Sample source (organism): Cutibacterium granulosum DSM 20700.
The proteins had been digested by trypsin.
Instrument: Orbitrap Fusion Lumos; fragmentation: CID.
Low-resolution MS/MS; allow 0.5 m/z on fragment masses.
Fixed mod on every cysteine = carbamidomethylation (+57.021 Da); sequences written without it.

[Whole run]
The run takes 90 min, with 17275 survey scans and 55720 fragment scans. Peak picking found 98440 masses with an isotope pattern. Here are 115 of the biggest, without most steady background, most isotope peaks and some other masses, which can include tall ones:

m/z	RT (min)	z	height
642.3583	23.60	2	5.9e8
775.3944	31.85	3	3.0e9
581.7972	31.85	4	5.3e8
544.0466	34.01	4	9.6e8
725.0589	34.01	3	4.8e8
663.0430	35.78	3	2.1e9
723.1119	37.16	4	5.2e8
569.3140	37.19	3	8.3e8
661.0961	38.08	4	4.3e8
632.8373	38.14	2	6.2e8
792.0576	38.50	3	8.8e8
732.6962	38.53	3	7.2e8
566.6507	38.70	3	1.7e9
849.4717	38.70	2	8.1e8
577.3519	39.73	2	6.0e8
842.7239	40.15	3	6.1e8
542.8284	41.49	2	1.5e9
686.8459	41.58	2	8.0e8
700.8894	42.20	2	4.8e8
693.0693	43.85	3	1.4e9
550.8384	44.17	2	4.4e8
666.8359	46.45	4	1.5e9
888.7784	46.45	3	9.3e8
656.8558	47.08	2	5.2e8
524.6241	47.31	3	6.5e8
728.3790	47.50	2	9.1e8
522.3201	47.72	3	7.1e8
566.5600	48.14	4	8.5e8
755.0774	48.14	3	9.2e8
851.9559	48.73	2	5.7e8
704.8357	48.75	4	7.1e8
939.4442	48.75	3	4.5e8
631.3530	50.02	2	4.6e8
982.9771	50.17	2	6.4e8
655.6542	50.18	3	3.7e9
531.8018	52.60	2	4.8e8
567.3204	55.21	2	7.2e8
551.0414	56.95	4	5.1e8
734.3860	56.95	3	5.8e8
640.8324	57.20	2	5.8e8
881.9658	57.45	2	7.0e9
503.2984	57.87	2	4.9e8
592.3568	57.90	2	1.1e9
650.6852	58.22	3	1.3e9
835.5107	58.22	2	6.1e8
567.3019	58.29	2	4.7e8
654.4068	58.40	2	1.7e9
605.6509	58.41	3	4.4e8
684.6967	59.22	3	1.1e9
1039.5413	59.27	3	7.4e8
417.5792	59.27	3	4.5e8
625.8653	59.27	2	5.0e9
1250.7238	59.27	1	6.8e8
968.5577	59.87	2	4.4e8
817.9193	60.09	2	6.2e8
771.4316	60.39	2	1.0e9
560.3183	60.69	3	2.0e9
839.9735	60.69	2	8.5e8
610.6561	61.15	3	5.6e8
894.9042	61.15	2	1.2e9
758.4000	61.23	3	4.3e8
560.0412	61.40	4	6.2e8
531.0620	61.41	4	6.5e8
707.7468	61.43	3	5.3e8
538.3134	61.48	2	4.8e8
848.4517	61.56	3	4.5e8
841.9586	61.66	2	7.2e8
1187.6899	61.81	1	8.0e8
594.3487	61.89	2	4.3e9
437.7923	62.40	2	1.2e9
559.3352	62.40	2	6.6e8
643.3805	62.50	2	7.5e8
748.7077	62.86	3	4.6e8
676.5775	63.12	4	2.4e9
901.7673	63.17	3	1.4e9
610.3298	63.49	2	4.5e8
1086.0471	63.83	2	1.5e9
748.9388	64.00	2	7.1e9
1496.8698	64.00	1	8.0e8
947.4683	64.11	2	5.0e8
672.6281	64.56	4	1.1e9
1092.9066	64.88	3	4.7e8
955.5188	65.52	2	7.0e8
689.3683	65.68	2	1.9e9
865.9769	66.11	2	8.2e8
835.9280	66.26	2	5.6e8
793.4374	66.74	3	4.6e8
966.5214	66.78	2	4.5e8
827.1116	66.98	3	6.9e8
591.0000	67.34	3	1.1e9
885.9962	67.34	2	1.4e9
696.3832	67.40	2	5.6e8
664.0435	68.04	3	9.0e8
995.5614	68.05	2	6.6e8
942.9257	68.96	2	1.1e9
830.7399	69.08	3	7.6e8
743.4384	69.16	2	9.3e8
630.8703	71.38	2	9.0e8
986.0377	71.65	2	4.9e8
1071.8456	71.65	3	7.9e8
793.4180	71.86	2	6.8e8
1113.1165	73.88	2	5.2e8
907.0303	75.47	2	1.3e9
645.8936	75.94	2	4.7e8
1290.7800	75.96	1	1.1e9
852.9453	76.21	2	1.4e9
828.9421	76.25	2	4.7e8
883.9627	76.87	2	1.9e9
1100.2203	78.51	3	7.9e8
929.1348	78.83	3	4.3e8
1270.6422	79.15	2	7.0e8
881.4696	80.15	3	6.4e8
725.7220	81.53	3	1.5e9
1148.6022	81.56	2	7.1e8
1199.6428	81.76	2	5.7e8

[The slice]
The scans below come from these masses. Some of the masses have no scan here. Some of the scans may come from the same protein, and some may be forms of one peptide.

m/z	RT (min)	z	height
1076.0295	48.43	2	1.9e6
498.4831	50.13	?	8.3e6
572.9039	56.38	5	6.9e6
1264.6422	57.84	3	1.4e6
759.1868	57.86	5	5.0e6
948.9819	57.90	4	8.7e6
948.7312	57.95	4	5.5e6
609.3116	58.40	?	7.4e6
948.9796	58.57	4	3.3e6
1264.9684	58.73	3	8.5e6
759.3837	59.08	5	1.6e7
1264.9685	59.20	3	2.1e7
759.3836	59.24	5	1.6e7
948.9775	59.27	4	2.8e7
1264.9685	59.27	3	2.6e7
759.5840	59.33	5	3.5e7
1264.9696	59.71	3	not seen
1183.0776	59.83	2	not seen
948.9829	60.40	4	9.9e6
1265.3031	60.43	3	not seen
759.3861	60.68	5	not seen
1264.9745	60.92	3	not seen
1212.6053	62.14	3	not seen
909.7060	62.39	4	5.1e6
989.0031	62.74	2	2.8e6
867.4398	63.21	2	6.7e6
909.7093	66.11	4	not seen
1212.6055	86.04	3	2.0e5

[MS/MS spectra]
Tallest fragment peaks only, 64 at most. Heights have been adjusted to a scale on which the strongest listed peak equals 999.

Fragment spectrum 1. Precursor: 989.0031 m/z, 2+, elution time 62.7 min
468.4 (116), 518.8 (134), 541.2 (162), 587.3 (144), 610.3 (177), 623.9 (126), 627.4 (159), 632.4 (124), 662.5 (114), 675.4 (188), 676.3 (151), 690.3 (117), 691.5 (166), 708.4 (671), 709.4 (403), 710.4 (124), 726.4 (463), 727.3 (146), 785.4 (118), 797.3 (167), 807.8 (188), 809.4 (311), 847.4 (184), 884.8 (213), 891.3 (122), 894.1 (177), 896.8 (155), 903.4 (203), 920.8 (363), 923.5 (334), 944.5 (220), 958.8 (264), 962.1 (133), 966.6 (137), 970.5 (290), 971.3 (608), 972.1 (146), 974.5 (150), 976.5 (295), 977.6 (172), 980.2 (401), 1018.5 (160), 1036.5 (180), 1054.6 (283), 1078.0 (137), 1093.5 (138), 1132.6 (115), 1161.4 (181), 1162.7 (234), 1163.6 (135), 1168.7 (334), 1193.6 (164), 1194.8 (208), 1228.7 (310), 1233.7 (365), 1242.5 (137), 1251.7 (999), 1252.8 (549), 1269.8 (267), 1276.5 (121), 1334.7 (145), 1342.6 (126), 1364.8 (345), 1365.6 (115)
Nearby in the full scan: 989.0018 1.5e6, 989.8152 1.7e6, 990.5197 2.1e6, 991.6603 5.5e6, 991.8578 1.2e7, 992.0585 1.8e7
Peak assignments:
708.4  y(7)+
809.4  y(8)+ +T
923.5  y(9)+ +N
1036.5  y(10)+ +I
1093.5  y(11)+ +G
1194.8  y(12)+ +T
1251.7  y(13)+ +G
1364.8  y(14)+ +I
726.4  b(8)+
1054.6  b(12)+
1168.7  b(13)+ +N
1269.8  b(14)+ +T
690.3  y(7)-H2O+
980.2  precursor-H2O++
709.4  y(7)+ isotope
727.3  b(8)+ isotope
1252.8  y(13)+ isotope
Hits:
  VNLGGTAIGTGINTPEGYAAT [very likely, 90%]

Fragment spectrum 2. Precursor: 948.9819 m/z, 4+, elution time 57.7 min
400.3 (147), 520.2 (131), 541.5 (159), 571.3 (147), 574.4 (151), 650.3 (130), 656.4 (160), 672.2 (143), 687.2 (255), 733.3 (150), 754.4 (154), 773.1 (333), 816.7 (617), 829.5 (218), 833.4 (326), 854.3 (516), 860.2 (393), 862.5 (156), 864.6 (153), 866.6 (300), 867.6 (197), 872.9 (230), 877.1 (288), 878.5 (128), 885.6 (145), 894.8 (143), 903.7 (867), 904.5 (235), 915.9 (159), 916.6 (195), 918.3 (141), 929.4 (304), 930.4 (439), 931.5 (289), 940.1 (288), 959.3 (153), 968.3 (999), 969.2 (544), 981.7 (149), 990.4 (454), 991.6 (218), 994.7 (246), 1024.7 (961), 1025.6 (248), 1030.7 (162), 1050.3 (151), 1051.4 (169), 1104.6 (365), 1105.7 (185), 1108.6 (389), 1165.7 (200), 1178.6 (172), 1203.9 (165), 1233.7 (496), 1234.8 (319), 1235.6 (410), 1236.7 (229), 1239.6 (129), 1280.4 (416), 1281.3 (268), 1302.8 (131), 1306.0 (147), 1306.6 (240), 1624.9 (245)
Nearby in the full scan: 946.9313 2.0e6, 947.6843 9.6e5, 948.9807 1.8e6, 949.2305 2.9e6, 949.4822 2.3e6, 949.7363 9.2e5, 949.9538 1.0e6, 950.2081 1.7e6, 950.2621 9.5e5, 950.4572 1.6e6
Peak assignments:
574.4  y(5)+
1024.7  y(9)+
773.1  y(14)++
860.2  y(16)++ +SS
903.7  y(17)++ +S
968.3  y(18)++ +E
1280.4  y(24)++
854.3  y(24)+++
541.5  b(5)+
862.5  b(8)+ +TGY
1104.6  b(10)+ +EI
1233.7  b(11)+ +E
872.9  b(16)++
929.4  b(17)++ +I
959.3  y(18)-H2O++
816.7  b(15)++ or y(15)++
1025.6  y(9)+ isotope
1105.7  b(10)+ isotope
1234.8  b(11)+ isotope
Hits:
  KLAEVTGYEIEPADDLIESSSDNGAYITVHSAIKR with an M+1 precursor [toss-up, 55%]
  KLAEVTGYEIEPADDLIESSSDN(deam)GAYITVHSAIKR [long shot, 20%]

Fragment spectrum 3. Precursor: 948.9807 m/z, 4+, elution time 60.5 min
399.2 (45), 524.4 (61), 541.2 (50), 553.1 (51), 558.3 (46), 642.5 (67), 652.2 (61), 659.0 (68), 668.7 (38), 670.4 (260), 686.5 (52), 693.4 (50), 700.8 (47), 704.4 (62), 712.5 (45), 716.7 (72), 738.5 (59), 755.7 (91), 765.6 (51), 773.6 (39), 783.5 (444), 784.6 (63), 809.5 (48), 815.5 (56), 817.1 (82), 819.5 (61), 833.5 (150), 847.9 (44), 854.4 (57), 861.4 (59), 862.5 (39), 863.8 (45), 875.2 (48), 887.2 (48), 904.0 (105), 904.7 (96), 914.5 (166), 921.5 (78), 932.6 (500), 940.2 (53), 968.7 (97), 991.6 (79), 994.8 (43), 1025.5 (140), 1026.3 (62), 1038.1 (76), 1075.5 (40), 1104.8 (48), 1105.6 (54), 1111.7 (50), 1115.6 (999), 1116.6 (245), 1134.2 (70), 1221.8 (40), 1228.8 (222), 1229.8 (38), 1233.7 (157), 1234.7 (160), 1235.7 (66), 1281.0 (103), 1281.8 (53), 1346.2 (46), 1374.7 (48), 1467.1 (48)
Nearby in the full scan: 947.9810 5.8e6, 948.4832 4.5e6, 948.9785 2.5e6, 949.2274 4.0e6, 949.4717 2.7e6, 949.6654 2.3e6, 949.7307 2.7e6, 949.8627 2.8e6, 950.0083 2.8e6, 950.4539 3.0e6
Peak assignments:
904.0  y(17)++
968.7  y(18)++ +E
1025.5  y(19)++ +I
1281.0  y(24)++
642.5  b(6)+
991.6  b(9)+ +GYE
1104.8  b(10)+ +I
1233.7  b(11)+ +E
693.4  y(6)-H2O+
524.4  b(5)-NH3+
1115.6  b(21)-H2O++
Hits:
  KLAEVTGYEIEPADDLIESSSDN(deam)GAYITVHSAIKR [long shot, 35%]

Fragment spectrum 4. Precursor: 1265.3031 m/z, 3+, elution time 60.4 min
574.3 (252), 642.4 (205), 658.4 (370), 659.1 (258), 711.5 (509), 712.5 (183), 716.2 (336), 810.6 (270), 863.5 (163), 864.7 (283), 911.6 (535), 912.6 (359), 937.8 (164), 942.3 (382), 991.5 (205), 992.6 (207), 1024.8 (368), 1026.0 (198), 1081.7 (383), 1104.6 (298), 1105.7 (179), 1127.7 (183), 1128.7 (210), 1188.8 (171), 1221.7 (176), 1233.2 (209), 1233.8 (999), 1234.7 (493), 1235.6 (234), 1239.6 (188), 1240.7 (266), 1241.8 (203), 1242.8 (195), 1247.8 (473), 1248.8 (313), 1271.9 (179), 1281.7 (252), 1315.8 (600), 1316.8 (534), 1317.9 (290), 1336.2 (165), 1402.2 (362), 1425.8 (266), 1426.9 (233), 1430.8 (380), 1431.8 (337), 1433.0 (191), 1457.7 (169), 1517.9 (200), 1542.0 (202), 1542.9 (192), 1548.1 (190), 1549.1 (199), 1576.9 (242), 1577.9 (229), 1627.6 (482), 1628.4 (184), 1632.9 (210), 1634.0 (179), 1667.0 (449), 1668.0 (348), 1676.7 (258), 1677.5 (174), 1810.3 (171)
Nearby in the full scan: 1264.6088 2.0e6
Peak assignments:
574.3  y(5)+
711.5  y(6)+ +H
810.6  y(7)+ +V
911.6  y(8)+ +T
1024.8  y(9)+ +I
1315.8  y(12)+ +GAY
658.4  y(12)++
1430.8  y(13)+ +N(deam)
716.2  y(13)++
1632.9  y(15)+ +SD
1081.7  y(20)++
1548.1  y(28)++
1676.7  y(31)++ +VTG
642.4  b(6)+
991.5  b(9)+ +GYE
1104.6  b(10)+ +I
1233.8  b(11)+ +E
1239.6  b(23)++
1542.0  b(29)++
1810.3  b(34)++
1240.7  y(11)-H2O+
1271.9  y(24)-H2O++
1336.2  y(25)-H2O++
712.5  y(6)+ isotope
912.6  y(8)+ isotope
1026.0  y(9)+ isotope
1105.7  b(10)+ isotope
1234.7  b(11)+ isotope
1316.8  y(12)+ isotope
1431.8  y(13)+ isotope
1634.0  y(15)+ isotope
Hits:
  KLAEVTGYEIEPADDLIESSSDN(deam)GAYITVHSAIKR with an M+1 precursor [very likely, 90%]

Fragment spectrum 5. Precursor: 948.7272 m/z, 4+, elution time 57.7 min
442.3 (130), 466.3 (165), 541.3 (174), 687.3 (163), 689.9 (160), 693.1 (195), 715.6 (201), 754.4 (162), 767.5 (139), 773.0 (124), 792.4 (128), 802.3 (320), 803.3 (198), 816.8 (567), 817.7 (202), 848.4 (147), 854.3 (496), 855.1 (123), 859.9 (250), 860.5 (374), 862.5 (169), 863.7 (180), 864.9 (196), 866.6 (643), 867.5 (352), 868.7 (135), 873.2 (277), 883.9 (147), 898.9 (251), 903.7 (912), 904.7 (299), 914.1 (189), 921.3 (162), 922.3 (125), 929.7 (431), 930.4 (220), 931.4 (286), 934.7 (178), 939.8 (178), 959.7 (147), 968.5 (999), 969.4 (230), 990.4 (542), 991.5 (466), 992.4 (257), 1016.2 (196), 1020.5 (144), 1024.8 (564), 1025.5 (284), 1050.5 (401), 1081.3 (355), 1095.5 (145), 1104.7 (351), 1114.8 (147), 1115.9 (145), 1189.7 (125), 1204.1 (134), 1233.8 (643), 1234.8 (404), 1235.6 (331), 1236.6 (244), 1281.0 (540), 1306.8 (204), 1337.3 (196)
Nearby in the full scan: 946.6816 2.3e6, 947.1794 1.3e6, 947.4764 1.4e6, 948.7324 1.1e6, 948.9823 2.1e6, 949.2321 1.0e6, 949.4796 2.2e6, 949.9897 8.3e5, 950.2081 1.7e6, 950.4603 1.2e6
Peak assignments:
773.0  y(14)++
903.7  y(17)++ +SSS
934.7  y(26)+++
442.3  b(4)+
541.3  b(5)+ +V
862.5  b(8)+ +TGY
1104.7  b(10)+ +EI
1233.8  b(11)+ +E
873.2  b(16)++
929.7  b(17)++ +I
816.8  b(15)++ or y(15)++
1024.8  y(9)+ or y(19)++
1081.3  y(20)++ or b(20)++
1234.8  b(11)+ isotope
Hits:
  KLAEVTGYEIEPADDLIESSSDNGAYITVHSAIKR [very likely, 90%]

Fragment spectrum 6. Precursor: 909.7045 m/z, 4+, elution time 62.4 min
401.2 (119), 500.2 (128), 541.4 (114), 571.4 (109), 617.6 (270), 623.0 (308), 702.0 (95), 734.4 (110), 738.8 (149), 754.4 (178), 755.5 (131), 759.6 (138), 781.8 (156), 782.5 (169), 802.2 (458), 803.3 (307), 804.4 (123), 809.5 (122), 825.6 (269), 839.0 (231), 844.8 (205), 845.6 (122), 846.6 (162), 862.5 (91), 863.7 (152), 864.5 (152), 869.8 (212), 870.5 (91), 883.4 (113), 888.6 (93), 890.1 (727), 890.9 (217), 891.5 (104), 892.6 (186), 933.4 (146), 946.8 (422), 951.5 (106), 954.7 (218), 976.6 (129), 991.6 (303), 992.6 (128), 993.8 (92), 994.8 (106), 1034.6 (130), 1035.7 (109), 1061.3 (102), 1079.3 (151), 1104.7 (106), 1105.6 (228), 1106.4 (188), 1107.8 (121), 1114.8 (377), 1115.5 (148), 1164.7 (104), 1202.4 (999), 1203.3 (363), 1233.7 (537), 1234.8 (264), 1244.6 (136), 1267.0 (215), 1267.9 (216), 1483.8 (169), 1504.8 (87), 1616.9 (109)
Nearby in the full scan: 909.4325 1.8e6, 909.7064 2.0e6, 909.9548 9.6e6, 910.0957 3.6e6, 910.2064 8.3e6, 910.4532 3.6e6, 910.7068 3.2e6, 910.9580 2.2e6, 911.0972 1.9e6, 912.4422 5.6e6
Relative to scan 5, the neutral mass is about 156.09 Da lighter. The peaks in common include scan 5's b(5)+, b(8)+, b(10)+ and b(11)+. Shifted by that mass, divided by the ion's charge: scan 5's y(17)++ to 825.6 (y(16)++ here).
Peak assignments:
825.6  y(16)++
890.1  y(17)++ +E
946.8  y(18)++ +I
1202.4  y(23)++
1267.0  y(24)++ +E
541.4  b(5)+
862.5  b(8)+ +TGY
991.6  b(9)+ +E
1104.7  b(10)+ +I
1233.7  b(11)+ +E
617.6  b(11)++
1267.9  b(24)++
401.2  y(4)-NH3+
1115.5  b(21)-H2O++
992.6  b(9)+ isotope
1234.8  b(11)+ isotope
Hits:
  KLAEVTGYEIEPADDLIESSSDNGAYITVHSAIK [very likely, 90%]

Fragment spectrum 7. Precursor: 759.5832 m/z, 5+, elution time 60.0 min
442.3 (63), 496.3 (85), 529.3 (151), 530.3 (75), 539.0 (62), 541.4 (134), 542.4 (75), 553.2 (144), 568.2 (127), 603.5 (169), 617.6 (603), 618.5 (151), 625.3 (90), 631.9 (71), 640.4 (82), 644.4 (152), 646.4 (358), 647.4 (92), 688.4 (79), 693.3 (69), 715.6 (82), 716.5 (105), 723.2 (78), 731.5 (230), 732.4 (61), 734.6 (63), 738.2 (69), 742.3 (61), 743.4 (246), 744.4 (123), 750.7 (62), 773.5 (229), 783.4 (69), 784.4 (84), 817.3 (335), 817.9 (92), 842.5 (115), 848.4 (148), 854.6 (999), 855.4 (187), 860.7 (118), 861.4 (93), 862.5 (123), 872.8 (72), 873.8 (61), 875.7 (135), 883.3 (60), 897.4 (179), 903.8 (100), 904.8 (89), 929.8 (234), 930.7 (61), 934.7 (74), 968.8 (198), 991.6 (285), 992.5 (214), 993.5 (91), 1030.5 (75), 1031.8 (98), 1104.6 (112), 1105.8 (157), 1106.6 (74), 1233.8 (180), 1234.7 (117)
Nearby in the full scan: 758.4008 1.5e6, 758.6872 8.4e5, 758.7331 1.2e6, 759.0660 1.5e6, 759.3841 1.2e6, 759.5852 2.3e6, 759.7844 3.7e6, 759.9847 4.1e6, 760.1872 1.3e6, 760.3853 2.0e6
Peak assignments:
773.5  y(14)++
817.3  y(15)++ +S
860.7  y(16)++ +S
968.8  y(18)++ +ES
646.4  y(18)+++
854.6  y(24)+++
897.4  y(25)+++ +E
442.3  b(4)+
541.4  b(5)+ +V
862.5  b(8)+ +TGY
991.6  b(9)+ +E
496.3  b(9)++
1104.6  b(10)+ +I
553.2  b(10)++
1233.8  b(11)+ +E
617.6  b(11)++
929.8  b(17)++
992.5  b(9)+ isotope
1234.7  b(11)+ isotope
Hits:
  KLAEVTGYEIEPADDLIESSSDN(deam)GAYITVHSAIKR with an M+1 precursor [likely, 70%]

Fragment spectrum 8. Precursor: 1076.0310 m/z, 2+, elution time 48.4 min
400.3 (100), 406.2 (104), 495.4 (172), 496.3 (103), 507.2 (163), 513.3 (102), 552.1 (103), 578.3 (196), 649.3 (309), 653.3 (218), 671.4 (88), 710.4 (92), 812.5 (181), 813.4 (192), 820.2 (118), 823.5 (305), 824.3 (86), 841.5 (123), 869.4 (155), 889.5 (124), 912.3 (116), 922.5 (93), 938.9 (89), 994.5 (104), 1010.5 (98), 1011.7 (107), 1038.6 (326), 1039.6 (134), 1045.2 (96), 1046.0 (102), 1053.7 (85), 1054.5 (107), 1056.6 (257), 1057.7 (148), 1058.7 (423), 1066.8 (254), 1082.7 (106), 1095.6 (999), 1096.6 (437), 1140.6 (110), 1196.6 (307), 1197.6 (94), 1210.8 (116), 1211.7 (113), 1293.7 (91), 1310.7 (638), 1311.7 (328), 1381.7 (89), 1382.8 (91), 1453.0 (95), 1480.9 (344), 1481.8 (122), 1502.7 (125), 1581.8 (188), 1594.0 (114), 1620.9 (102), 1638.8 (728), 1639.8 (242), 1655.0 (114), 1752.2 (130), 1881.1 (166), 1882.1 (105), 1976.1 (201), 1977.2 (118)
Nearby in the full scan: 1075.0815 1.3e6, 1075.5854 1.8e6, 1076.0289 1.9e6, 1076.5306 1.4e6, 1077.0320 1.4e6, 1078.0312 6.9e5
Peak assignments:
406.2  y(3)+ +ACR
507.2  y(4)+ +T
578.3  y(5)+ +A
649.3  y(6)+ +A
812.5  y(7)+ +Y
869.4  y(8)+ +G
1095.6  y(10)+ +PE
1196.6  y(11)+ +T
1310.7  y(12)+ +N
1480.9  y(14)+ +GI
1581.8  y(15)+ +T
1638.8  y(16)+ +G
820.2  y(16)++
400.3  b(5)+
513.3  b(6)+ +I
671.4  b(8)+ +GT
841.5  b(10)+ +GI
1056.6  b(12)+ +NT
1502.7  b(16)+
1620.9  y(16)-H2O+
495.4  b(6)-H2O+
710.4  b(9)-H2O+
823.5  b(10)-H2O+
1038.6  b(12)-H2O+
1057.7  b(12)+ isotope
1096.6  y(10)+ isotope
1197.6  y(11)+ isotope
1311.7  y(12)+ isotope
1481.8  y(14)+ isotope
1639.8  y(16)+ isotope
Hits:
  LGGTAIGTGINTPEGYAATACR [near certain, 99%]

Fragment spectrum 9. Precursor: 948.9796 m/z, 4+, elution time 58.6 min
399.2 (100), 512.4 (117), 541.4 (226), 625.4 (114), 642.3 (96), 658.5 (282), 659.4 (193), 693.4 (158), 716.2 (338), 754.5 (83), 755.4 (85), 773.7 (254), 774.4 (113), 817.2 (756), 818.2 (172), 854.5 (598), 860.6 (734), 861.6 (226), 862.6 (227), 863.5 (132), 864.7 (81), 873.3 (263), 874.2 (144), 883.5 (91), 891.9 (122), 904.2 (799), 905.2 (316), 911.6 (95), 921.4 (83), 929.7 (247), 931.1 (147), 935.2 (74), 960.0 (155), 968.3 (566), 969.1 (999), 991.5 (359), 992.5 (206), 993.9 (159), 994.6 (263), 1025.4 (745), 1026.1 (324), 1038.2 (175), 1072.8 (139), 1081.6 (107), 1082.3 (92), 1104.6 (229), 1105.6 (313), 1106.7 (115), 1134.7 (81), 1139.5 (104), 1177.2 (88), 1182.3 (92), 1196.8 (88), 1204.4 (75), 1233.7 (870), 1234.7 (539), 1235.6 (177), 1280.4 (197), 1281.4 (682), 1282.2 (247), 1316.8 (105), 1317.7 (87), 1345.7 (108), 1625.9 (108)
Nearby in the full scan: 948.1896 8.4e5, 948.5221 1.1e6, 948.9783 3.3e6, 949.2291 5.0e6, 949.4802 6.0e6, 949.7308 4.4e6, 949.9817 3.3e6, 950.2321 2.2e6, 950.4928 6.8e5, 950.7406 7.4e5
Against scan 5, the neutral mass is about 1.01 Da heavier. Shared peaks include that scan's b(5)+, b(8)+, b(10)+, b(11)+, b(17)++, y(17)++ and y(26)+++.
Peak assignments:
911.6  y(8)+
658.5  y(12)++
716.2  y(13)++ +N(deam)
773.7  y(14)++ +D
817.2  y(15)++ +S
860.6  y(16)++ +S
904.2  y(17)++ +S
968.3  y(18)++ +E
1025.4  y(19)++ +I
1139.5  y(21)++ +DL
1196.8  y(22)++ +D
854.5  y(24)+++ +PA
935.2  y(26)+++ +IE
541.4  b(5)+
642.3  b(6)+ +T
862.6  b(8)+ +GY
991.5  b(9)+ +E
1104.6  b(10)+ +I
1233.7  b(11)+ +E
929.7  b(17)++
1182.3  b(22)++
625.4  b(6)-NH3+
863.5  b(8)+ isotope
992.5  b(9)+ isotope
1234.7  b(11)+ isotope
Hits:
  KLAEVTGYEIEPADDLIESSSDN(deam)GAYITVHSAIKR [very likely, 90%]

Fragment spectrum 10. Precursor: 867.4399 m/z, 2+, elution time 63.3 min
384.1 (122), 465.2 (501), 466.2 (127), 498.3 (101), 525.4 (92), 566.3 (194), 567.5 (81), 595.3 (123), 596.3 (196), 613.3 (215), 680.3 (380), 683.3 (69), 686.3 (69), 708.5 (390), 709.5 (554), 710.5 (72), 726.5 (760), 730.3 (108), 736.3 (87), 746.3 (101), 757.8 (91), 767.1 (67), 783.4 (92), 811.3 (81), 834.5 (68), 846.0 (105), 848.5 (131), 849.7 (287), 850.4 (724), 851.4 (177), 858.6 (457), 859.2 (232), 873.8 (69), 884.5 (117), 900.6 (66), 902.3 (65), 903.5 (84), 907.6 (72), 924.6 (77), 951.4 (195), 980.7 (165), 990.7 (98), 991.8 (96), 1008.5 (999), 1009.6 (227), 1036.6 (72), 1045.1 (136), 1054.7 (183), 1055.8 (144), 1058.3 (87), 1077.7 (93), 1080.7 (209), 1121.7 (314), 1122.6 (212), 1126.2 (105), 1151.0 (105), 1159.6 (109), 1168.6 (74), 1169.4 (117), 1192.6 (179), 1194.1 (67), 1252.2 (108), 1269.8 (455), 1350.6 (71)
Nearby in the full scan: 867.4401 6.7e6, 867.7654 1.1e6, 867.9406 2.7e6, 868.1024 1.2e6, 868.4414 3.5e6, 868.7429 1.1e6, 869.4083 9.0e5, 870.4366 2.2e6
Compared with scan 1, the neutral mass is about 243.13 Da lighter. The peaks in common include scan 1's b(8)+, b(12)+, b(13)+ and b(14)+. Moved by the same mass: that scan's y(7)+ to 465.2 (y(4)+ here), y(8)+ to 566.3 (y(5)+ here), y(9)+ to 680.3 (y(6)+ here), y(11)+ to 850.4 (y(8)+ here), y(12)+ to 951.4 (y(9)+ here).
Peak assignments:
465.2  y(4)+
566.3  y(5)+ +T
680.3  y(6)+ +N
850.4  y(8)+ +GI
951.4  y(9)+ +T
1008.5  y(10)+ +G
1121.7  y(11)+ +I
1192.6  y(12)+ +A
1350.6  y(14)+ +GT
384.1  b(4)+
613.3  b(7)+ +GTA
726.5  b(8)+ +I
783.4  b(9)+ +G
884.5  b(10)+ +T
1054.7  b(12)+ +GI
1168.6  b(13)+ +N
1269.8  b(14)+ +T
595.3  b(7)-H2O+
596.3  b(7)-NH3+
708.5  b(8)-H2O+
709.5  b(8)-NH3+
924.6  b(11)-NH3+
1036.6  b(12)-H2O+
858.6  precursor-H2O++
466.2  y(4)+ isotope
710.5  b(8)-NH3+ isotope
851.4  y(8)+ isotope
1009.6  y(10)+ isotope
1055.8  b(12)+ isotope
1122.6  y(11)+ isotope
Hits:
  VNLGGTAIGTGINTPEGY [near certain, 99%]

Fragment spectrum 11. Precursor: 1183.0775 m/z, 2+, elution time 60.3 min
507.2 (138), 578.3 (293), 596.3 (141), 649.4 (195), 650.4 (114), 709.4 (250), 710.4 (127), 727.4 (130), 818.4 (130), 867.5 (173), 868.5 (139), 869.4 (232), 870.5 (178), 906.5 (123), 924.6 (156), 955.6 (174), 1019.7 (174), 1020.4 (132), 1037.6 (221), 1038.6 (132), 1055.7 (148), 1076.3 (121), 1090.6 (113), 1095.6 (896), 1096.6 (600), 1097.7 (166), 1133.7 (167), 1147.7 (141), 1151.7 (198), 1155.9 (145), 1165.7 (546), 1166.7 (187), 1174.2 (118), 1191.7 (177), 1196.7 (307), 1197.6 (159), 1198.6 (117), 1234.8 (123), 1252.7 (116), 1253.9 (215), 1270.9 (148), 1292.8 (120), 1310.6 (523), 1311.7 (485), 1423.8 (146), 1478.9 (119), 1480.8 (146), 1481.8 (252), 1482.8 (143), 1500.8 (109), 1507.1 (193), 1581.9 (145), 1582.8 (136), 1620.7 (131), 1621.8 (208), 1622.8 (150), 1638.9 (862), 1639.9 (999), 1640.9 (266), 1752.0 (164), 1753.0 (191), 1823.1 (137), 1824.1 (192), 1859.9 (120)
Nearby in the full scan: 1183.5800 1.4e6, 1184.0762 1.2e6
Relative to scan 8, the neutral mass is about 214.09 Da heavier. The peaks in common include scan 8's y(6)+, y(8)+, y(10)+, y(11)+, y(12)+, y(14)+, y(15)+ and y(16)+. Moved by the same mass: scan 8's b(6)+ to 727.4 (b(8)+ here), b(10)+ to 1055.7 (b(12)+ here).
Peak assignments:
507.2  y(4)+
578.3  y(5)+ +A
649.4  y(6)+ +A
869.4  y(8)+ +GY
1095.6  y(10)+ +PE
1196.7  y(11)+ +T
1310.6  y(12)+ +N
1423.8  y(13)+ +I
1480.8  y(14)+ +G
1581.9  y(15)+ +T
1638.9  y(16)+ +G
1752.0  y(17)+ +I
1019.7  y(21)++
1076.3  y(22)++ +L
1133.7  y(23)++ +N(deam)
727.4  b(8)+
1055.7  b(12)+
1621.8  y(16)-NH3+
596.3  b(7)-H2O+
709.4  b(8)-H2O+
867.5  b(10)-H2O+
1037.6  b(12)-H2O+
1151.7  b(13)-H2O+
1252.7  b(14)-H2O+
1174.2  precursor-H2O++
1096.6  y(10)+ isotope
1197.6  y(11)+ isotope
1311.7  y(12)+ isotope
1582.8  y(15)+ isotope
1622.8  y(16)-NH3+ isotope
1639.9  y(16)+ isotope
1753.0  y(17)+ isotope
Hits:
  VN(deam)LGGTAIGTGINTPEGYAATACR [very likely, 85%]

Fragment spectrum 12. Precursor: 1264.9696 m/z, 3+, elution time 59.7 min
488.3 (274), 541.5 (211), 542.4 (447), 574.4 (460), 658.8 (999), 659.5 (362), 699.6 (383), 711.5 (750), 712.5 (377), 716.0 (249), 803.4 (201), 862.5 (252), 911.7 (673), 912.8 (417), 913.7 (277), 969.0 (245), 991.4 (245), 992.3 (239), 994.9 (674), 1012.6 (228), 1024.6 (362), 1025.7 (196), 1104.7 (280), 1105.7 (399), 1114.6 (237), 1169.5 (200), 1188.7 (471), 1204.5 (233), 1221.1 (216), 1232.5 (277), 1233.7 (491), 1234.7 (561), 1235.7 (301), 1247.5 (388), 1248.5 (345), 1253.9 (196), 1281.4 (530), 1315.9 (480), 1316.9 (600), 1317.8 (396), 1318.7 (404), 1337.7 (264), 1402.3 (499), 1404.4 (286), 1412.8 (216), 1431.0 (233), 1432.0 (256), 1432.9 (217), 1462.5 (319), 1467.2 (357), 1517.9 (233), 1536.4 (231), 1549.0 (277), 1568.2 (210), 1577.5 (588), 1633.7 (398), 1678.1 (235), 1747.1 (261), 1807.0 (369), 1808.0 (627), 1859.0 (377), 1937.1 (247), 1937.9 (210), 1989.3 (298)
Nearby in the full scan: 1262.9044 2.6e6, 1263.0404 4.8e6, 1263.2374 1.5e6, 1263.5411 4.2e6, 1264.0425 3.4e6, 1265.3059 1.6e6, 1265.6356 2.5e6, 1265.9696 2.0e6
Peak assignments:
574.4  y(5)+
711.5  y(6)+ +H
911.7  y(8)+ +TV
1024.6  y(9)+ +I
1315.9  y(12)+ +GAY
1431.0  y(13)+ +N(deam)
716.0  y(13)++
1807.0  y(17)+
1232.5  y(23)++
541.5  b(5)+
699.6  b(7)+ +TG
862.5  b(8)+ +Y
991.4  b(9)+ +E
1104.7  b(10)+ +I
1233.7  b(11)+ +E
1412.8  y(13)-H2O+
712.5  y(6)+ isotope
912.8  y(8)+ isotope
1025.7  y(9)+ isotope
1432.0  y(13)+ isotope
Hits:
  KLAEVTGYEIEPADDLIESSSDN(deam)GAYITVHSAIKR [toss-up, 40%]

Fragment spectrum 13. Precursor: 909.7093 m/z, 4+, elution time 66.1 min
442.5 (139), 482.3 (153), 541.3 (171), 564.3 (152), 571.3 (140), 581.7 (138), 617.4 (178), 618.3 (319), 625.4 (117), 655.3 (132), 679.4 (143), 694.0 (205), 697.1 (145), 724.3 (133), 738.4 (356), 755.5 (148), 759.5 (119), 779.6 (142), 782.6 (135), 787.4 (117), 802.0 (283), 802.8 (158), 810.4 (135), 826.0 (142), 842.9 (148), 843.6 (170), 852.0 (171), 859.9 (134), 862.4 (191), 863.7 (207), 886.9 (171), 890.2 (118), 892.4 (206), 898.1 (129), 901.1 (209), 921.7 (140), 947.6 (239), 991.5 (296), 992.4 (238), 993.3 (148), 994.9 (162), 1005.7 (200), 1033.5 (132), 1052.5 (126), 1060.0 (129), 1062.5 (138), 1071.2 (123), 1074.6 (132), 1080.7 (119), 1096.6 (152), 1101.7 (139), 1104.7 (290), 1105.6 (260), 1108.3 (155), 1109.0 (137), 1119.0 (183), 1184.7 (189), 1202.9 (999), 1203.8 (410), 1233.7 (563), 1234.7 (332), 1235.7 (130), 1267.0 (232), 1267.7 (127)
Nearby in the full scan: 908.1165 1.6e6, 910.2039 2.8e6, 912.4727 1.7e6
The same precursor as scan 6, but 4 min later. The peaks in common include scan 6's b(5)+, b(8)+, b(9)+, b(10)+, b(11)+, b(11)++, b(24)++ and y(17)++.
Peak assignments:
755.5  y(7)+
890.2  y(17)++
442.5  b(4)+
541.3  b(5)+ +V
862.4  b(8)+ +TGY
991.5  b(9)+ +E
1104.7  b(10)+ +I
1233.7  b(11)+ +E
617.4  b(11)++
1267.7  b(24)++
738.4  y(14)++ or y(7)-NH3+
992.4  b(9)+ isotope
1234.7  b(11)+ isotope
Hits:
  KLAEVTGYEIEPADDLIESSSDNGAYITVHSAIK [very likely, 90%]

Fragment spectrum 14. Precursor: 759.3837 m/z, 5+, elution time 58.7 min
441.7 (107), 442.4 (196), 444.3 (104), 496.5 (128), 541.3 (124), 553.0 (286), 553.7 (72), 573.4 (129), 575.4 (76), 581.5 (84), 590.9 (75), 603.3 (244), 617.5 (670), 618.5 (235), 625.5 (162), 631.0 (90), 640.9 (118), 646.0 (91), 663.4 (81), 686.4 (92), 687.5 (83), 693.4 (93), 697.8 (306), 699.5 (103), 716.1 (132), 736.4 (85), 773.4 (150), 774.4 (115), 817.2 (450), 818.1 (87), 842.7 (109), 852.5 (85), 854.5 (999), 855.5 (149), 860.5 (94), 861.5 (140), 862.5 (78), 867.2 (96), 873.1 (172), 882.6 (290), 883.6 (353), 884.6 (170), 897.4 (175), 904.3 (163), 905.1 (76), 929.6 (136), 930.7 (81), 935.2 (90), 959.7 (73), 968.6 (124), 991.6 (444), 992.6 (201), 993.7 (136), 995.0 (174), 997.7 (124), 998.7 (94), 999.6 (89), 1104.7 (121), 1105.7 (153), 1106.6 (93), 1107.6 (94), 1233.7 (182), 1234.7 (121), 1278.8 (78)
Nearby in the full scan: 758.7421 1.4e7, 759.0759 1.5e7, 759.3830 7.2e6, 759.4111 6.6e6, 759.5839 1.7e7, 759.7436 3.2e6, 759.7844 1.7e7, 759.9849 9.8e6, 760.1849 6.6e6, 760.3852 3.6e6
Peak assignments:
860.5  y(16)++
904.3  y(17)++ +S
603.3  y(17)+++
968.6  y(18)++ +E
854.5  y(24)+++
897.4  y(25)+++ +E
442.4  b(4)+
541.3  b(5)+ +V
699.5  b(7)+ +TG
991.6  b(9)+ +YE
496.5  b(9)++
1104.7  b(10)+ +I
553.0  b(10)++
1233.7  b(11)+ +E
617.5  b(11)++
873.1  b(16)++
929.6  b(17)++ +I
959.7  y(18)-H2O++
625.5  b(6)-NH3+
992.6  b(9)+ isotope
1234.7  b(11)+ isotope
Hits:
  KLAEVTGYEIEPADDLIESSSDN(deam)GAYITVHSAIKR [toss-up, 40%]

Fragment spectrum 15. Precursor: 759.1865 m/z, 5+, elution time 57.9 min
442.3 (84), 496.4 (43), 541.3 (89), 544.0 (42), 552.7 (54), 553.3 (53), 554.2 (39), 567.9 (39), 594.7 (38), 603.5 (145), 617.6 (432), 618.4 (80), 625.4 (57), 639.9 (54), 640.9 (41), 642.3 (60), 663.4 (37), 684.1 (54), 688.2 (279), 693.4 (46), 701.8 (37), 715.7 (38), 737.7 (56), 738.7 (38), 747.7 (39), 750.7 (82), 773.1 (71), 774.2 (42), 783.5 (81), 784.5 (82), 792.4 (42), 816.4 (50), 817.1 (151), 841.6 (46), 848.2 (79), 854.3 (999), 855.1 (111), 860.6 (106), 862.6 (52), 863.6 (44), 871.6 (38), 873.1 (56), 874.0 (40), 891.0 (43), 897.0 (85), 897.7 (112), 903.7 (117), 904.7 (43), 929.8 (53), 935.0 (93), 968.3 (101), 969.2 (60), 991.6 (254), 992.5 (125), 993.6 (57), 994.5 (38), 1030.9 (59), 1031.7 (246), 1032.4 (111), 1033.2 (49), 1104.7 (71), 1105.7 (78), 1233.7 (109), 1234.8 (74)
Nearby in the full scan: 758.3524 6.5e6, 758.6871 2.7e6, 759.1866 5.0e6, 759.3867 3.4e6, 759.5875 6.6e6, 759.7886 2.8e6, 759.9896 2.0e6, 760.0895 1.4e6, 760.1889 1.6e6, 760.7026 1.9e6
The same neutral mass as scan 5, in a different charge state and at about the same time. Shared peaks include scan 5's b(4)+, b(5)+, b(8)+, b(10)+, b(11)+, b(17)++ and y(17)++.
Peak assignments:
903.7  y(17)++
968.3  y(18)++ +E
897.0  y(25)+++
442.3  b(4)+
541.3  b(5)+ +V
642.3  b(6)+ +T
862.6  b(8)+ +GY
991.6  b(9)+ +E
1104.7  b(10)+ +I
1233.7  b(11)+ +E
617.6  b(11)++
929.8  b(17)++
625.4  b(6)-NH3+
992.5  b(9)+ isotope
1234.8  b(11)+ isotope
Hits:
  KLAEVTGYEIEPADDLIESSSDNGAYITVHSAIKR [very likely, 90%]

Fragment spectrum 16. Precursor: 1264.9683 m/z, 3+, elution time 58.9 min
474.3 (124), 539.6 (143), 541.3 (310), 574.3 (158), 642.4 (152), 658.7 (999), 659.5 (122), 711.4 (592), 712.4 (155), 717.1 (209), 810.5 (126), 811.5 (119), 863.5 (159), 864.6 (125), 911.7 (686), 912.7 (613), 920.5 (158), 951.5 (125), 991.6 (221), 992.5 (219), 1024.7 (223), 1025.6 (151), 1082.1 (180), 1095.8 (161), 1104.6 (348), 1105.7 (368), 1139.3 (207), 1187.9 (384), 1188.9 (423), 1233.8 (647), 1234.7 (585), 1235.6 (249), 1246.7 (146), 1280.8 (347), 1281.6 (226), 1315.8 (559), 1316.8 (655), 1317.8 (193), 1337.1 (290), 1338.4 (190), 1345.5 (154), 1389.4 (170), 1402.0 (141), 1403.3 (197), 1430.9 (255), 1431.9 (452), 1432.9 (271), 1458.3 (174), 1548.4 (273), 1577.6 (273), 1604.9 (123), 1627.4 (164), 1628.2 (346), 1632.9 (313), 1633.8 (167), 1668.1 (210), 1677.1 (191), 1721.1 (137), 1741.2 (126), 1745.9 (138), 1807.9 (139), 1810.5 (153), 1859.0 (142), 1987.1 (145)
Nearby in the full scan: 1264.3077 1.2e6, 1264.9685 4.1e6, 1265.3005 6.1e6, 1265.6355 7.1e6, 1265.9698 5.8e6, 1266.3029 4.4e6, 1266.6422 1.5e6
The same neutral mass as scan 9, at another charge and at about the same time. Shared peaks include that scan's b(5)+, b(6)+, b(9)+, b(10)+, b(11)+, y(8)+, y(12)++ and y(21)++.
Peak assignments:
574.3  y(5)+
711.4  y(6)+ +H
810.5  y(7)+ +V
911.7  y(8)+ +T
1024.7  y(9)+ +I
1187.9  y(10)+ +Y
1315.8  y(12)+ +GA
658.7  y(12)++
1430.9  y(13)+ +N(deam)
1632.9  y(15)+ +SD
1139.3  y(21)++
1280.8  y(24)++ +PAD
1345.5  y(25)++ +E
1741.2  y(32)++
541.3  b(5)+
642.4  b(6)+ +T
991.6  b(9)+ +GYE
1104.6  b(10)+ +I
1233.8  b(11)+ +E
1987.1  b(18)+
1745.9  b(33)++
920.5  b(17)-H2O++
1402.0  y(26)++ or b(13)+
712.4  y(6)+ isotope
1025.6  y(9)+ isotope
1234.7  b(11)+ isotope
1633.8  y(15)+ isotope
Hits:
  KLAEVTGYEIEPADDLIESSSDN(deam)GAYITVHSAIKR [likely, 80%]

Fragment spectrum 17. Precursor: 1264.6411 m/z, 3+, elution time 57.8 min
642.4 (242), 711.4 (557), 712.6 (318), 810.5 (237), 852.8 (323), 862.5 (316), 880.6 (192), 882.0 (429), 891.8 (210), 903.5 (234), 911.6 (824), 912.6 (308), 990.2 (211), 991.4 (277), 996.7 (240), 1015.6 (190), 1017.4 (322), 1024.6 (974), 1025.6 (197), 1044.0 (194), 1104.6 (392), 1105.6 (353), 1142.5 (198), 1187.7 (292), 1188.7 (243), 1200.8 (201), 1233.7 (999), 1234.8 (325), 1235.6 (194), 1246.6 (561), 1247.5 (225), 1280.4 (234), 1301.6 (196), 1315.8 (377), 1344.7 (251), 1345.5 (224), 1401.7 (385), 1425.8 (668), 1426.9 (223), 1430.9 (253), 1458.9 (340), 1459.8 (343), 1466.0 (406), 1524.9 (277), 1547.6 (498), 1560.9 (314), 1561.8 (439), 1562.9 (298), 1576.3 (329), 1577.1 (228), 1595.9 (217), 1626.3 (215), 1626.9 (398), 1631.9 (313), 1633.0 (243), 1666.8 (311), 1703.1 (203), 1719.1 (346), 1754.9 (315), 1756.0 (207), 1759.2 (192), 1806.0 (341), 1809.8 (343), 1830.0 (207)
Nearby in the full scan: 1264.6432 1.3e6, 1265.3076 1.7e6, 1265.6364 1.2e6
The same neutral mass as scan 15, in a different charge state and at about the same time. Recurring here: scan 15's b(6)+, b(8)+, b(10)+, b(11)+ and y(17)++.
Peak assignments:
711.4  y(6)+
810.5  y(7)+ +V
911.6  y(8)+ +T
1024.6  y(9)+ +I
1187.7  y(10)+ +Y
1315.8  y(12)+ +GA
1631.9  y(15)+ +SDN
1719.1  y(16)+ +S
1806.0  y(17)+ +S
903.5  y(17)++
1280.4  y(24)++
1344.7  y(25)++ +E
1466.0  y(27)++ +EI
1547.6  y(28)++ +Y
1626.3  y(30)++ +TG
642.4  b(6)+
862.5  b(8)+ +GY
1104.6  b(10)+ +EI
1233.7  b(11)+ +E
1401.7  b(13)+ +PA
1809.8  b(34)++
1015.6  y(19)-H2O++
712.6  y(6)+ isotope
912.6  y(8)+ isotope
1025.6  y(9)+ isotope
1188.7  y(10)+ isotope
1234.8  b(11)+ isotope
1633.0  y(15)+ isotope
Hits:
  KLAEVTGYEIEPADDLIESSSDNGAYITVHSAIKR [near certain, 99%]

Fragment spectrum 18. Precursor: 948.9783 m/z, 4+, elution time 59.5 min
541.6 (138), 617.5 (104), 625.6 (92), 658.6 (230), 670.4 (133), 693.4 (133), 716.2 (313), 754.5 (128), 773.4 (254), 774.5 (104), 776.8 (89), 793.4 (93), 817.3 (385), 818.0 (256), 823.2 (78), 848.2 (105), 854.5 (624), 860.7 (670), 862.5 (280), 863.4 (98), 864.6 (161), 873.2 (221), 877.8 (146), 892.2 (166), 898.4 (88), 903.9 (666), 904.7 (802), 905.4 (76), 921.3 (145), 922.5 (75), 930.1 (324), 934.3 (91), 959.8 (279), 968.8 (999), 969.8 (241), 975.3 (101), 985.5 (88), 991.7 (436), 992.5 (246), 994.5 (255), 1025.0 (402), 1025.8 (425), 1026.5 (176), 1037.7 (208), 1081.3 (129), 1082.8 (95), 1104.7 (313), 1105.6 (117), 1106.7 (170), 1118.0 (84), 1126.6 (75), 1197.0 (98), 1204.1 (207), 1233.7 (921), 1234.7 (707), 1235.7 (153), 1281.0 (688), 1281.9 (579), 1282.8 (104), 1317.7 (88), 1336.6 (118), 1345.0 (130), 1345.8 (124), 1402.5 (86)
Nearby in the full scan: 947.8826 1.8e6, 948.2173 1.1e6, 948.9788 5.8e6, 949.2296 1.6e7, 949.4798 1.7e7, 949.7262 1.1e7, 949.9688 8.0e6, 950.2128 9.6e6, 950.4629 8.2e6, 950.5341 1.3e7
The same precursor as scan 9. Recurring here: that scan's y(12)++, y(13)++, y(15)++, y(16)++, y(17)++, y(18)++, y(22)++ and y(24)+++.
Peak assignments:
658.6  y(12)++
716.2  y(13)++ +N(deam)
817.3  y(15)++ +SD
860.7  y(16)++ +S
903.9  y(17)++ +S
968.8  y(18)++ +E
1197.0  y(22)++
1281.0  y(24)++ +PA
854.5  y(24)+++
541.6  b(5)+
862.5  b(8)+ +TGY
991.7  b(9)+ +E
1104.7  b(10)+ +I
1233.7  b(11)+ +E
617.5  b(11)++
873.2  b(16)++
1037.7  b(19)++ +IES
1081.3  b(20)++ +S
1126.6  b(32)+++
693.4  y(6)-H2O+
1025.0  y(19)++ or y(9)+
863.4  b(8)+ isotope
992.5  b(9)+ isotope
1105.6  b(10)+ isotope
1234.7  b(11)+ isotope
Hits:
  KLAEVTGYEIEPADDLIESSSDN(deam)GAYITVHSAIKR [very likely, 90%]

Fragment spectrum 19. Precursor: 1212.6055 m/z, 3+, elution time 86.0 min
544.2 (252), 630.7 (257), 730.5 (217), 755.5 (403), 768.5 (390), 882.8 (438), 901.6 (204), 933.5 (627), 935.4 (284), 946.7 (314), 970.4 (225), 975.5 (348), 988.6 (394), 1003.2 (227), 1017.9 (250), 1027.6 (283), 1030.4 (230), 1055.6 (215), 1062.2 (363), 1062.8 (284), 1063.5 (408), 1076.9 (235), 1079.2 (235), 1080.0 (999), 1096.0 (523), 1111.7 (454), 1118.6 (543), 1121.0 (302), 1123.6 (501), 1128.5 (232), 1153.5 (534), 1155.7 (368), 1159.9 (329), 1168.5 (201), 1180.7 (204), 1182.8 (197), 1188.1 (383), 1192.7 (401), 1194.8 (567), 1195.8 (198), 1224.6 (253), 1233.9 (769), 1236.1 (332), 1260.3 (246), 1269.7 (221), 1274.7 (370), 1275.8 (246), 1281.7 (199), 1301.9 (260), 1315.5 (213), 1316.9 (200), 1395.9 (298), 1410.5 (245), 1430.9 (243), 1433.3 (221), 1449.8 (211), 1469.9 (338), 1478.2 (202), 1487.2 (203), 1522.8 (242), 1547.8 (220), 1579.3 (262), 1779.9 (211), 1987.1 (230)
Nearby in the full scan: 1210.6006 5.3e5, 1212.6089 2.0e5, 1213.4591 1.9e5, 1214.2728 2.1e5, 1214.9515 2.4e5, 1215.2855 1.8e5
Against scan 17, the neutral mass is about 156.11 Da lighter. Recurring here: that scan's b(11)+. Moved by the same mass: that scan's y(8)+ to 755.5 (y(7)+ here), y(12)+ to 1159.9 (y(11)+ here).
Peak assignments:
755.5  y(7)+
1159.9  y(11)+
946.7  y(18)++
1003.2  y(19)++ +L
1153.5  y(22)++ +ADD
882.8  y(25)+++ +IEP
1233.9  b(11)+
1987.1  b(18)+
Hits:
  KLAEVTGYEIEPADDLIESSSDNGAYITVHSAIK [toss-up, 60%]

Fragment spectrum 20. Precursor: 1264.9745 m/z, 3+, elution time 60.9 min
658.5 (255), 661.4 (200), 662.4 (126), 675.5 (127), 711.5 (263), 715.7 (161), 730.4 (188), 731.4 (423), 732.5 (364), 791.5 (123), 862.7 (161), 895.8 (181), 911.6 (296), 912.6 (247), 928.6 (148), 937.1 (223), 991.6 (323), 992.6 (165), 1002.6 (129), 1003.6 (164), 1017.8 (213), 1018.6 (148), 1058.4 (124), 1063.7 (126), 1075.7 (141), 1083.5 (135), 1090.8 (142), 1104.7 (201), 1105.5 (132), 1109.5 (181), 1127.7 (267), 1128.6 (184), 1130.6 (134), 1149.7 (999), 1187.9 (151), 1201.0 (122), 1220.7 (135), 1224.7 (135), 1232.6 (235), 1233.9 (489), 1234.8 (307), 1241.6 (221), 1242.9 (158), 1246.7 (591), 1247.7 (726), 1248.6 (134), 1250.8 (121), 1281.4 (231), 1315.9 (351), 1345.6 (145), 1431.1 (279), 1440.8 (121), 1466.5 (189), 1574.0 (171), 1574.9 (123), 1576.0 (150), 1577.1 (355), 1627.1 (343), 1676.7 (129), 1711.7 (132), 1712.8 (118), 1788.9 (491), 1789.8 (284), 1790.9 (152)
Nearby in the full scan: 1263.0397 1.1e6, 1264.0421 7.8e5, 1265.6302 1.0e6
The same neutral mass as scan 9, at another charge, but 2 min later. Shared peaks include scan 9's b(8)+, b(9)+, b(10)+, b(11)+, y(8)+ and y(12)++.
Peak assignments:
711.5  y(6)+
911.6  y(8)+ +TV
1315.9  y(12)+
658.5  y(12)++
1431.1  y(13)+ +N(deam)
1232.6  y(23)++
1345.6  y(25)++ +EP
1466.5  y(27)++ +EI
1627.1  y(30)++ +TGY
1676.7  y(31)++ +V
862.7  b(8)+
991.6  b(9)+ +E
1104.7  b(10)+ +I
1233.9  b(11)+ +E
1187.9  y(10)+ or y(22)-H2O++
992.6  b(9)+ isotope
1234.8  b(11)+ isotope
Hits:
  KLAEVTGYEIEPADDLIESSSDN(deam)GAYITVHSAIKR [likely, 80%]
  KLAEVTGYEIEPADDLIESSSDNGAYITVHSAIKR with an M+1 precursor [long shot, 5%]

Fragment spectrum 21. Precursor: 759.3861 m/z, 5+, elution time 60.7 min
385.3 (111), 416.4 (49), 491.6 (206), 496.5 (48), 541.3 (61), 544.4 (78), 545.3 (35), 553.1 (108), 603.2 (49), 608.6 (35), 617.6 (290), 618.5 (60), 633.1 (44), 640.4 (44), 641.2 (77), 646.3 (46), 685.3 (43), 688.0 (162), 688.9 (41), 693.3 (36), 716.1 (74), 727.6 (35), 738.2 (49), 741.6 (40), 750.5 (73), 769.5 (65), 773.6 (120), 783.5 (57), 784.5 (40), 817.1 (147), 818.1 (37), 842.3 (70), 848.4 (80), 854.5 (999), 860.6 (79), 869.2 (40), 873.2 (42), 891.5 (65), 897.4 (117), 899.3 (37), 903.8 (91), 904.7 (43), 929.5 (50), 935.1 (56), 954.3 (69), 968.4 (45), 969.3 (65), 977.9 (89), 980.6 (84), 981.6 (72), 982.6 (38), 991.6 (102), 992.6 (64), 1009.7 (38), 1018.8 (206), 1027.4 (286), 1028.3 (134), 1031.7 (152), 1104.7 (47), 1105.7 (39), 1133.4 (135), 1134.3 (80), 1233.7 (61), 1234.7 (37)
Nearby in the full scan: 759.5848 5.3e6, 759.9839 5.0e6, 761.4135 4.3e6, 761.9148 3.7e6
The same neutral mass as scan 9, at another charge, but 2 min later. Shared peaks include that scan's b(5)+, b(9)+, b(10)+, b(11)+, y(14)++, y(17)++ and y(24)+++.
Peak assignments:
416.4  y(3)+ +IKR
773.6  y(14)++
903.8  y(17)++ +SSS
854.5  y(24)+++
897.4  y(25)+++ +E
977.9  y(27)+++ +EI
541.3  b(5)+
991.6  b(9)+
1104.7  b(10)+ +I
553.1  b(10)++
1233.7  b(11)+ +E
617.6  b(11)++
992.6  b(9)+ isotope
1105.7  b(10)+ isotope
1234.7  b(11)+ isotope
Hits:
  KLAEVTGYEIEPADDLIESSSDN(deam)GAYITVHSAIKR [likely, 70%]

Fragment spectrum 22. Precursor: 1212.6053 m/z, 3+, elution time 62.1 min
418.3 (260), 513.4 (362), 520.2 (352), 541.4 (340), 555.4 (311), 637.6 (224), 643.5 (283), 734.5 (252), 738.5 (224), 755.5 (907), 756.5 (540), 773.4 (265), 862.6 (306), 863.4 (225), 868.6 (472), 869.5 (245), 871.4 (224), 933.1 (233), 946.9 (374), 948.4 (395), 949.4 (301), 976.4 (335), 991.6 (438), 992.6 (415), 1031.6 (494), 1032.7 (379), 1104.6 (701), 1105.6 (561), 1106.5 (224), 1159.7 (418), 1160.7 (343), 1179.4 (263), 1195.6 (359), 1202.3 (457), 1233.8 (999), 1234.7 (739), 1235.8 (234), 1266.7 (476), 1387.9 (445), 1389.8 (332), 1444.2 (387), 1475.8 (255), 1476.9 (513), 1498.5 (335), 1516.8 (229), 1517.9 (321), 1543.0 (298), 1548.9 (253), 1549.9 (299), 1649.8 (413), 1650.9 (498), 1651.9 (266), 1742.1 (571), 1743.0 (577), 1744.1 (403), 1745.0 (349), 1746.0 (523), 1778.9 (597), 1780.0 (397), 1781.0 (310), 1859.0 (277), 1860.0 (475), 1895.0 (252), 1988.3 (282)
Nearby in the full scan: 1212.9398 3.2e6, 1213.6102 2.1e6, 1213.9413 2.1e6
Same neutral mass as scan 6, at another charge and at about the same time. Recurring here: scan 6's b(5)+, b(8)+, b(9)+, b(10)+, b(11)+, y(18)++, y(23)++ and y(24)++.
Peak assignments:
418.3  y(4)+
555.4  y(5)+ +H
755.5  y(7)+ +TV
868.6  y(8)+ +I
1031.6  y(9)+ +Y
1159.7  y(11)+ +GA
637.6  y(12)++ +N
1475.8  y(14)+ +SD
1649.8  y(16)+ +SS
1778.9  y(17)+ +E
946.9  y(18)++ +I
1202.3  y(23)++
1266.7  y(24)++ +E
1387.9  y(26)++ +EI
541.4  b(5)+
862.6  b(8)+ +TGY
991.6  b(9)+ +E
1104.6  b(10)+ +I
1233.8  b(11)+ +E
1516.8  b(14)+ +PAD
738.5  y(7)-NH3+ or y(14)++
756.5  y(7)+ isotope
869.5  y(8)+ isotope
1032.7  y(9)+ isotope
1105.6  b(10)+ isotope
1160.7  y(11)+ isotope
1234.7  b(11)+ isotope
1650.9  y(16)+ isotope
1780.0  y(17)+ isotope
Hits:
  KLAEVTGYEIEPADDLIESSSDNGAYITVHSAIK [near certain, 99%]

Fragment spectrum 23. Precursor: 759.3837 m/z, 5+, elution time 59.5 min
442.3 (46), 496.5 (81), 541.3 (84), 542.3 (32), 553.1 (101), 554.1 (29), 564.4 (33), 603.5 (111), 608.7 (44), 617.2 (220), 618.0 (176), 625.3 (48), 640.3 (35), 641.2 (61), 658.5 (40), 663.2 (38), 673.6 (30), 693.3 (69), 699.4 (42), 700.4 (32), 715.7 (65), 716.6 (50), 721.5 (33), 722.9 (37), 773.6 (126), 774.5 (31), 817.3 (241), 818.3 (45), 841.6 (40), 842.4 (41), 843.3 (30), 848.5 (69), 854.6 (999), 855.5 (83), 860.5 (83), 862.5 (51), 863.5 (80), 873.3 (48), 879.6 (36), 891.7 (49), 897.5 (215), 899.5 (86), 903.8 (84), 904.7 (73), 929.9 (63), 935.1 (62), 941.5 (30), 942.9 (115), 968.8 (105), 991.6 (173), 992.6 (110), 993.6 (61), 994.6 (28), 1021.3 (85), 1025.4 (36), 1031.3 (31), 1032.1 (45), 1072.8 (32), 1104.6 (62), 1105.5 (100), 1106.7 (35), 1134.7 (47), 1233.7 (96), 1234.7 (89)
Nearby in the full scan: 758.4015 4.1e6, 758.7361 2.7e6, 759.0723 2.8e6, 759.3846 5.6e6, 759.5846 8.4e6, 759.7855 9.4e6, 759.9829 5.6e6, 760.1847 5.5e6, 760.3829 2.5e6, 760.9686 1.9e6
The same neutral mass as scan 18, at another charge and at about the same time. Recurring here: that scan's b(9)+, b(10)+, b(11)+, y(15)++, y(16)++, y(17)++, y(18)++ and y(24)+++.
Peak assignments:
773.6  y(14)++
817.3  y(15)++ +S
860.5  y(16)++ +S
903.8  y(17)++ +S
968.8  y(18)++ +E
854.6  y(24)+++
897.5  y(25)+++ +E
442.3  b(4)+
541.3  b(5)+ +V
699.4  b(7)+ +TG
862.5  b(8)+ +Y
991.6  b(9)+ +E
496.5  b(9)++
1104.6  b(10)+ +I
553.1  b(10)++
1233.7  b(11)+ +E
542.3  b(5)+ isotope
992.6  b(9)+ isotope
1234.7  b(11)+ isotope
Hits:
  KLAEVTGYEIEPADDLIESSSDN(deam)GAYITVHSAIKR [very likely, 90%]

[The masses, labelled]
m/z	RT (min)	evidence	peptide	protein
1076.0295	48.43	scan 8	LGGTAIGTGINTPEGYAATACR	aspA
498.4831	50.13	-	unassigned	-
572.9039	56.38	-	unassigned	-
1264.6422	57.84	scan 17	KLAEVTGYEIEPADDLIESSSDNGAYITVHSAIKR	aspA
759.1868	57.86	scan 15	KLAEVTGYEIEPADDLIESSSDNGAYITVHSAIKR	aspA
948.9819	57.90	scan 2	KLAEVTGYEIEPADDLIESSSDNGAYITVHSAIKR with an M+1 precursor (uncertain)	aspA, if the peptide is right
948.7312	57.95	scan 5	KLAEVTGYEIEPADDLIESSSDNGAYITVHSAIKR	aspA
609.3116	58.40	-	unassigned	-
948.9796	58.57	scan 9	KLAEVTGYEIEPADDLIESSSDN(deam)GAYITVHSAIKR	aspA
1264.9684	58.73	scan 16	KLAEVTGYEIEPADDLIESSSDN(deam)GAYITVHSAIKR (uncertain)	aspA, if the peptide is right
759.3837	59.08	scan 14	KLAEVTGYEIEPADDLIESSSDN(deam)GAYITVHSAIKR (only a guess)	aspA, if the peptide is right
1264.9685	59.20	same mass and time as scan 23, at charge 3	KLAEVTGYEIEPADDLIESSSDN(deam)GAYITVHSAIKR	aspA
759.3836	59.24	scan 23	KLAEVTGYEIEPADDLIESSSDN(deam)GAYITVHSAIKR	aspA
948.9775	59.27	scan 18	KLAEVTGYEIEPADDLIESSSDN(deam)GAYITVHSAIKR	aspA
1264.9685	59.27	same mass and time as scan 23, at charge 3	KLAEVTGYEIEPADDLIESSSDN(deam)GAYITVHSAIKR	aspA
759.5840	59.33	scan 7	KLAEVTGYEIEPADDLIESSSDN(deam)GAYITVHSAIKR with an M+1 precursor (uncertain)	aspA, if the peptide is right
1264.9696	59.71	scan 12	KLAEVTGYEIEPADDLIESSSDN(deam)GAYITVHSAIKR (only a guess)	aspA, if the peptide is right
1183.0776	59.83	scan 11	VN(deam)LGGTAIGTGINTPEGYAATACR	aspA
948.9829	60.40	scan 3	KLAEVTGYEIEPADDLIESSSDN(deam)GAYITVHSAIKR (only a guess)	aspA, if the peptide is right
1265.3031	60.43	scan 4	KLAEVTGYEIEPADDLIESSSDN(deam)GAYITVHSAIKR with an M+1 precursor	aspA
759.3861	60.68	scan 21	KLAEVTGYEIEPADDLIESSSDN(deam)GAYITVHSAIKR (uncertain)	aspA, if the peptide is right
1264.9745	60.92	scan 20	KLAEVTGYEIEPADDLIESSSDN(deam)GAYITVHSAIKR (uncertain)	aspA
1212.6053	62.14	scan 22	KLAEVTGYEIEPADDLIESSSDNGAYITVHSAIK	aspA
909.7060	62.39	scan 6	KLAEVTGYEIEPADDLIESSSDNGAYITVHSAIK	aspA
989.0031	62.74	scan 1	VNLGGTAIGTGINTPEGYAAT	aspA
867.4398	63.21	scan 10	VNLGGTAIGTGINTPEGY	aspA
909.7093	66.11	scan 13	KLAEVTGYEIEPADDLIESSSDNGAYITVHSAIK	aspA
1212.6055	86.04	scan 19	KLAEVTGYEIEPADDLIESSSDNGAYITVHSAIK (uncertain)	aspA, if the peptide is right

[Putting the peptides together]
- Scans 1, 4, 5, 6, 8, 9, 10, 11, 13, 15, 17, 18, 20, 22 and 23: 6 peptides of Aspartate ammonia-lyase (aspA, U1EXG3). These scans cover residues 139-197 of its 407 residues. Scans 2, 3, 7, 12, 14, 16, 19 and 21 may belong here too.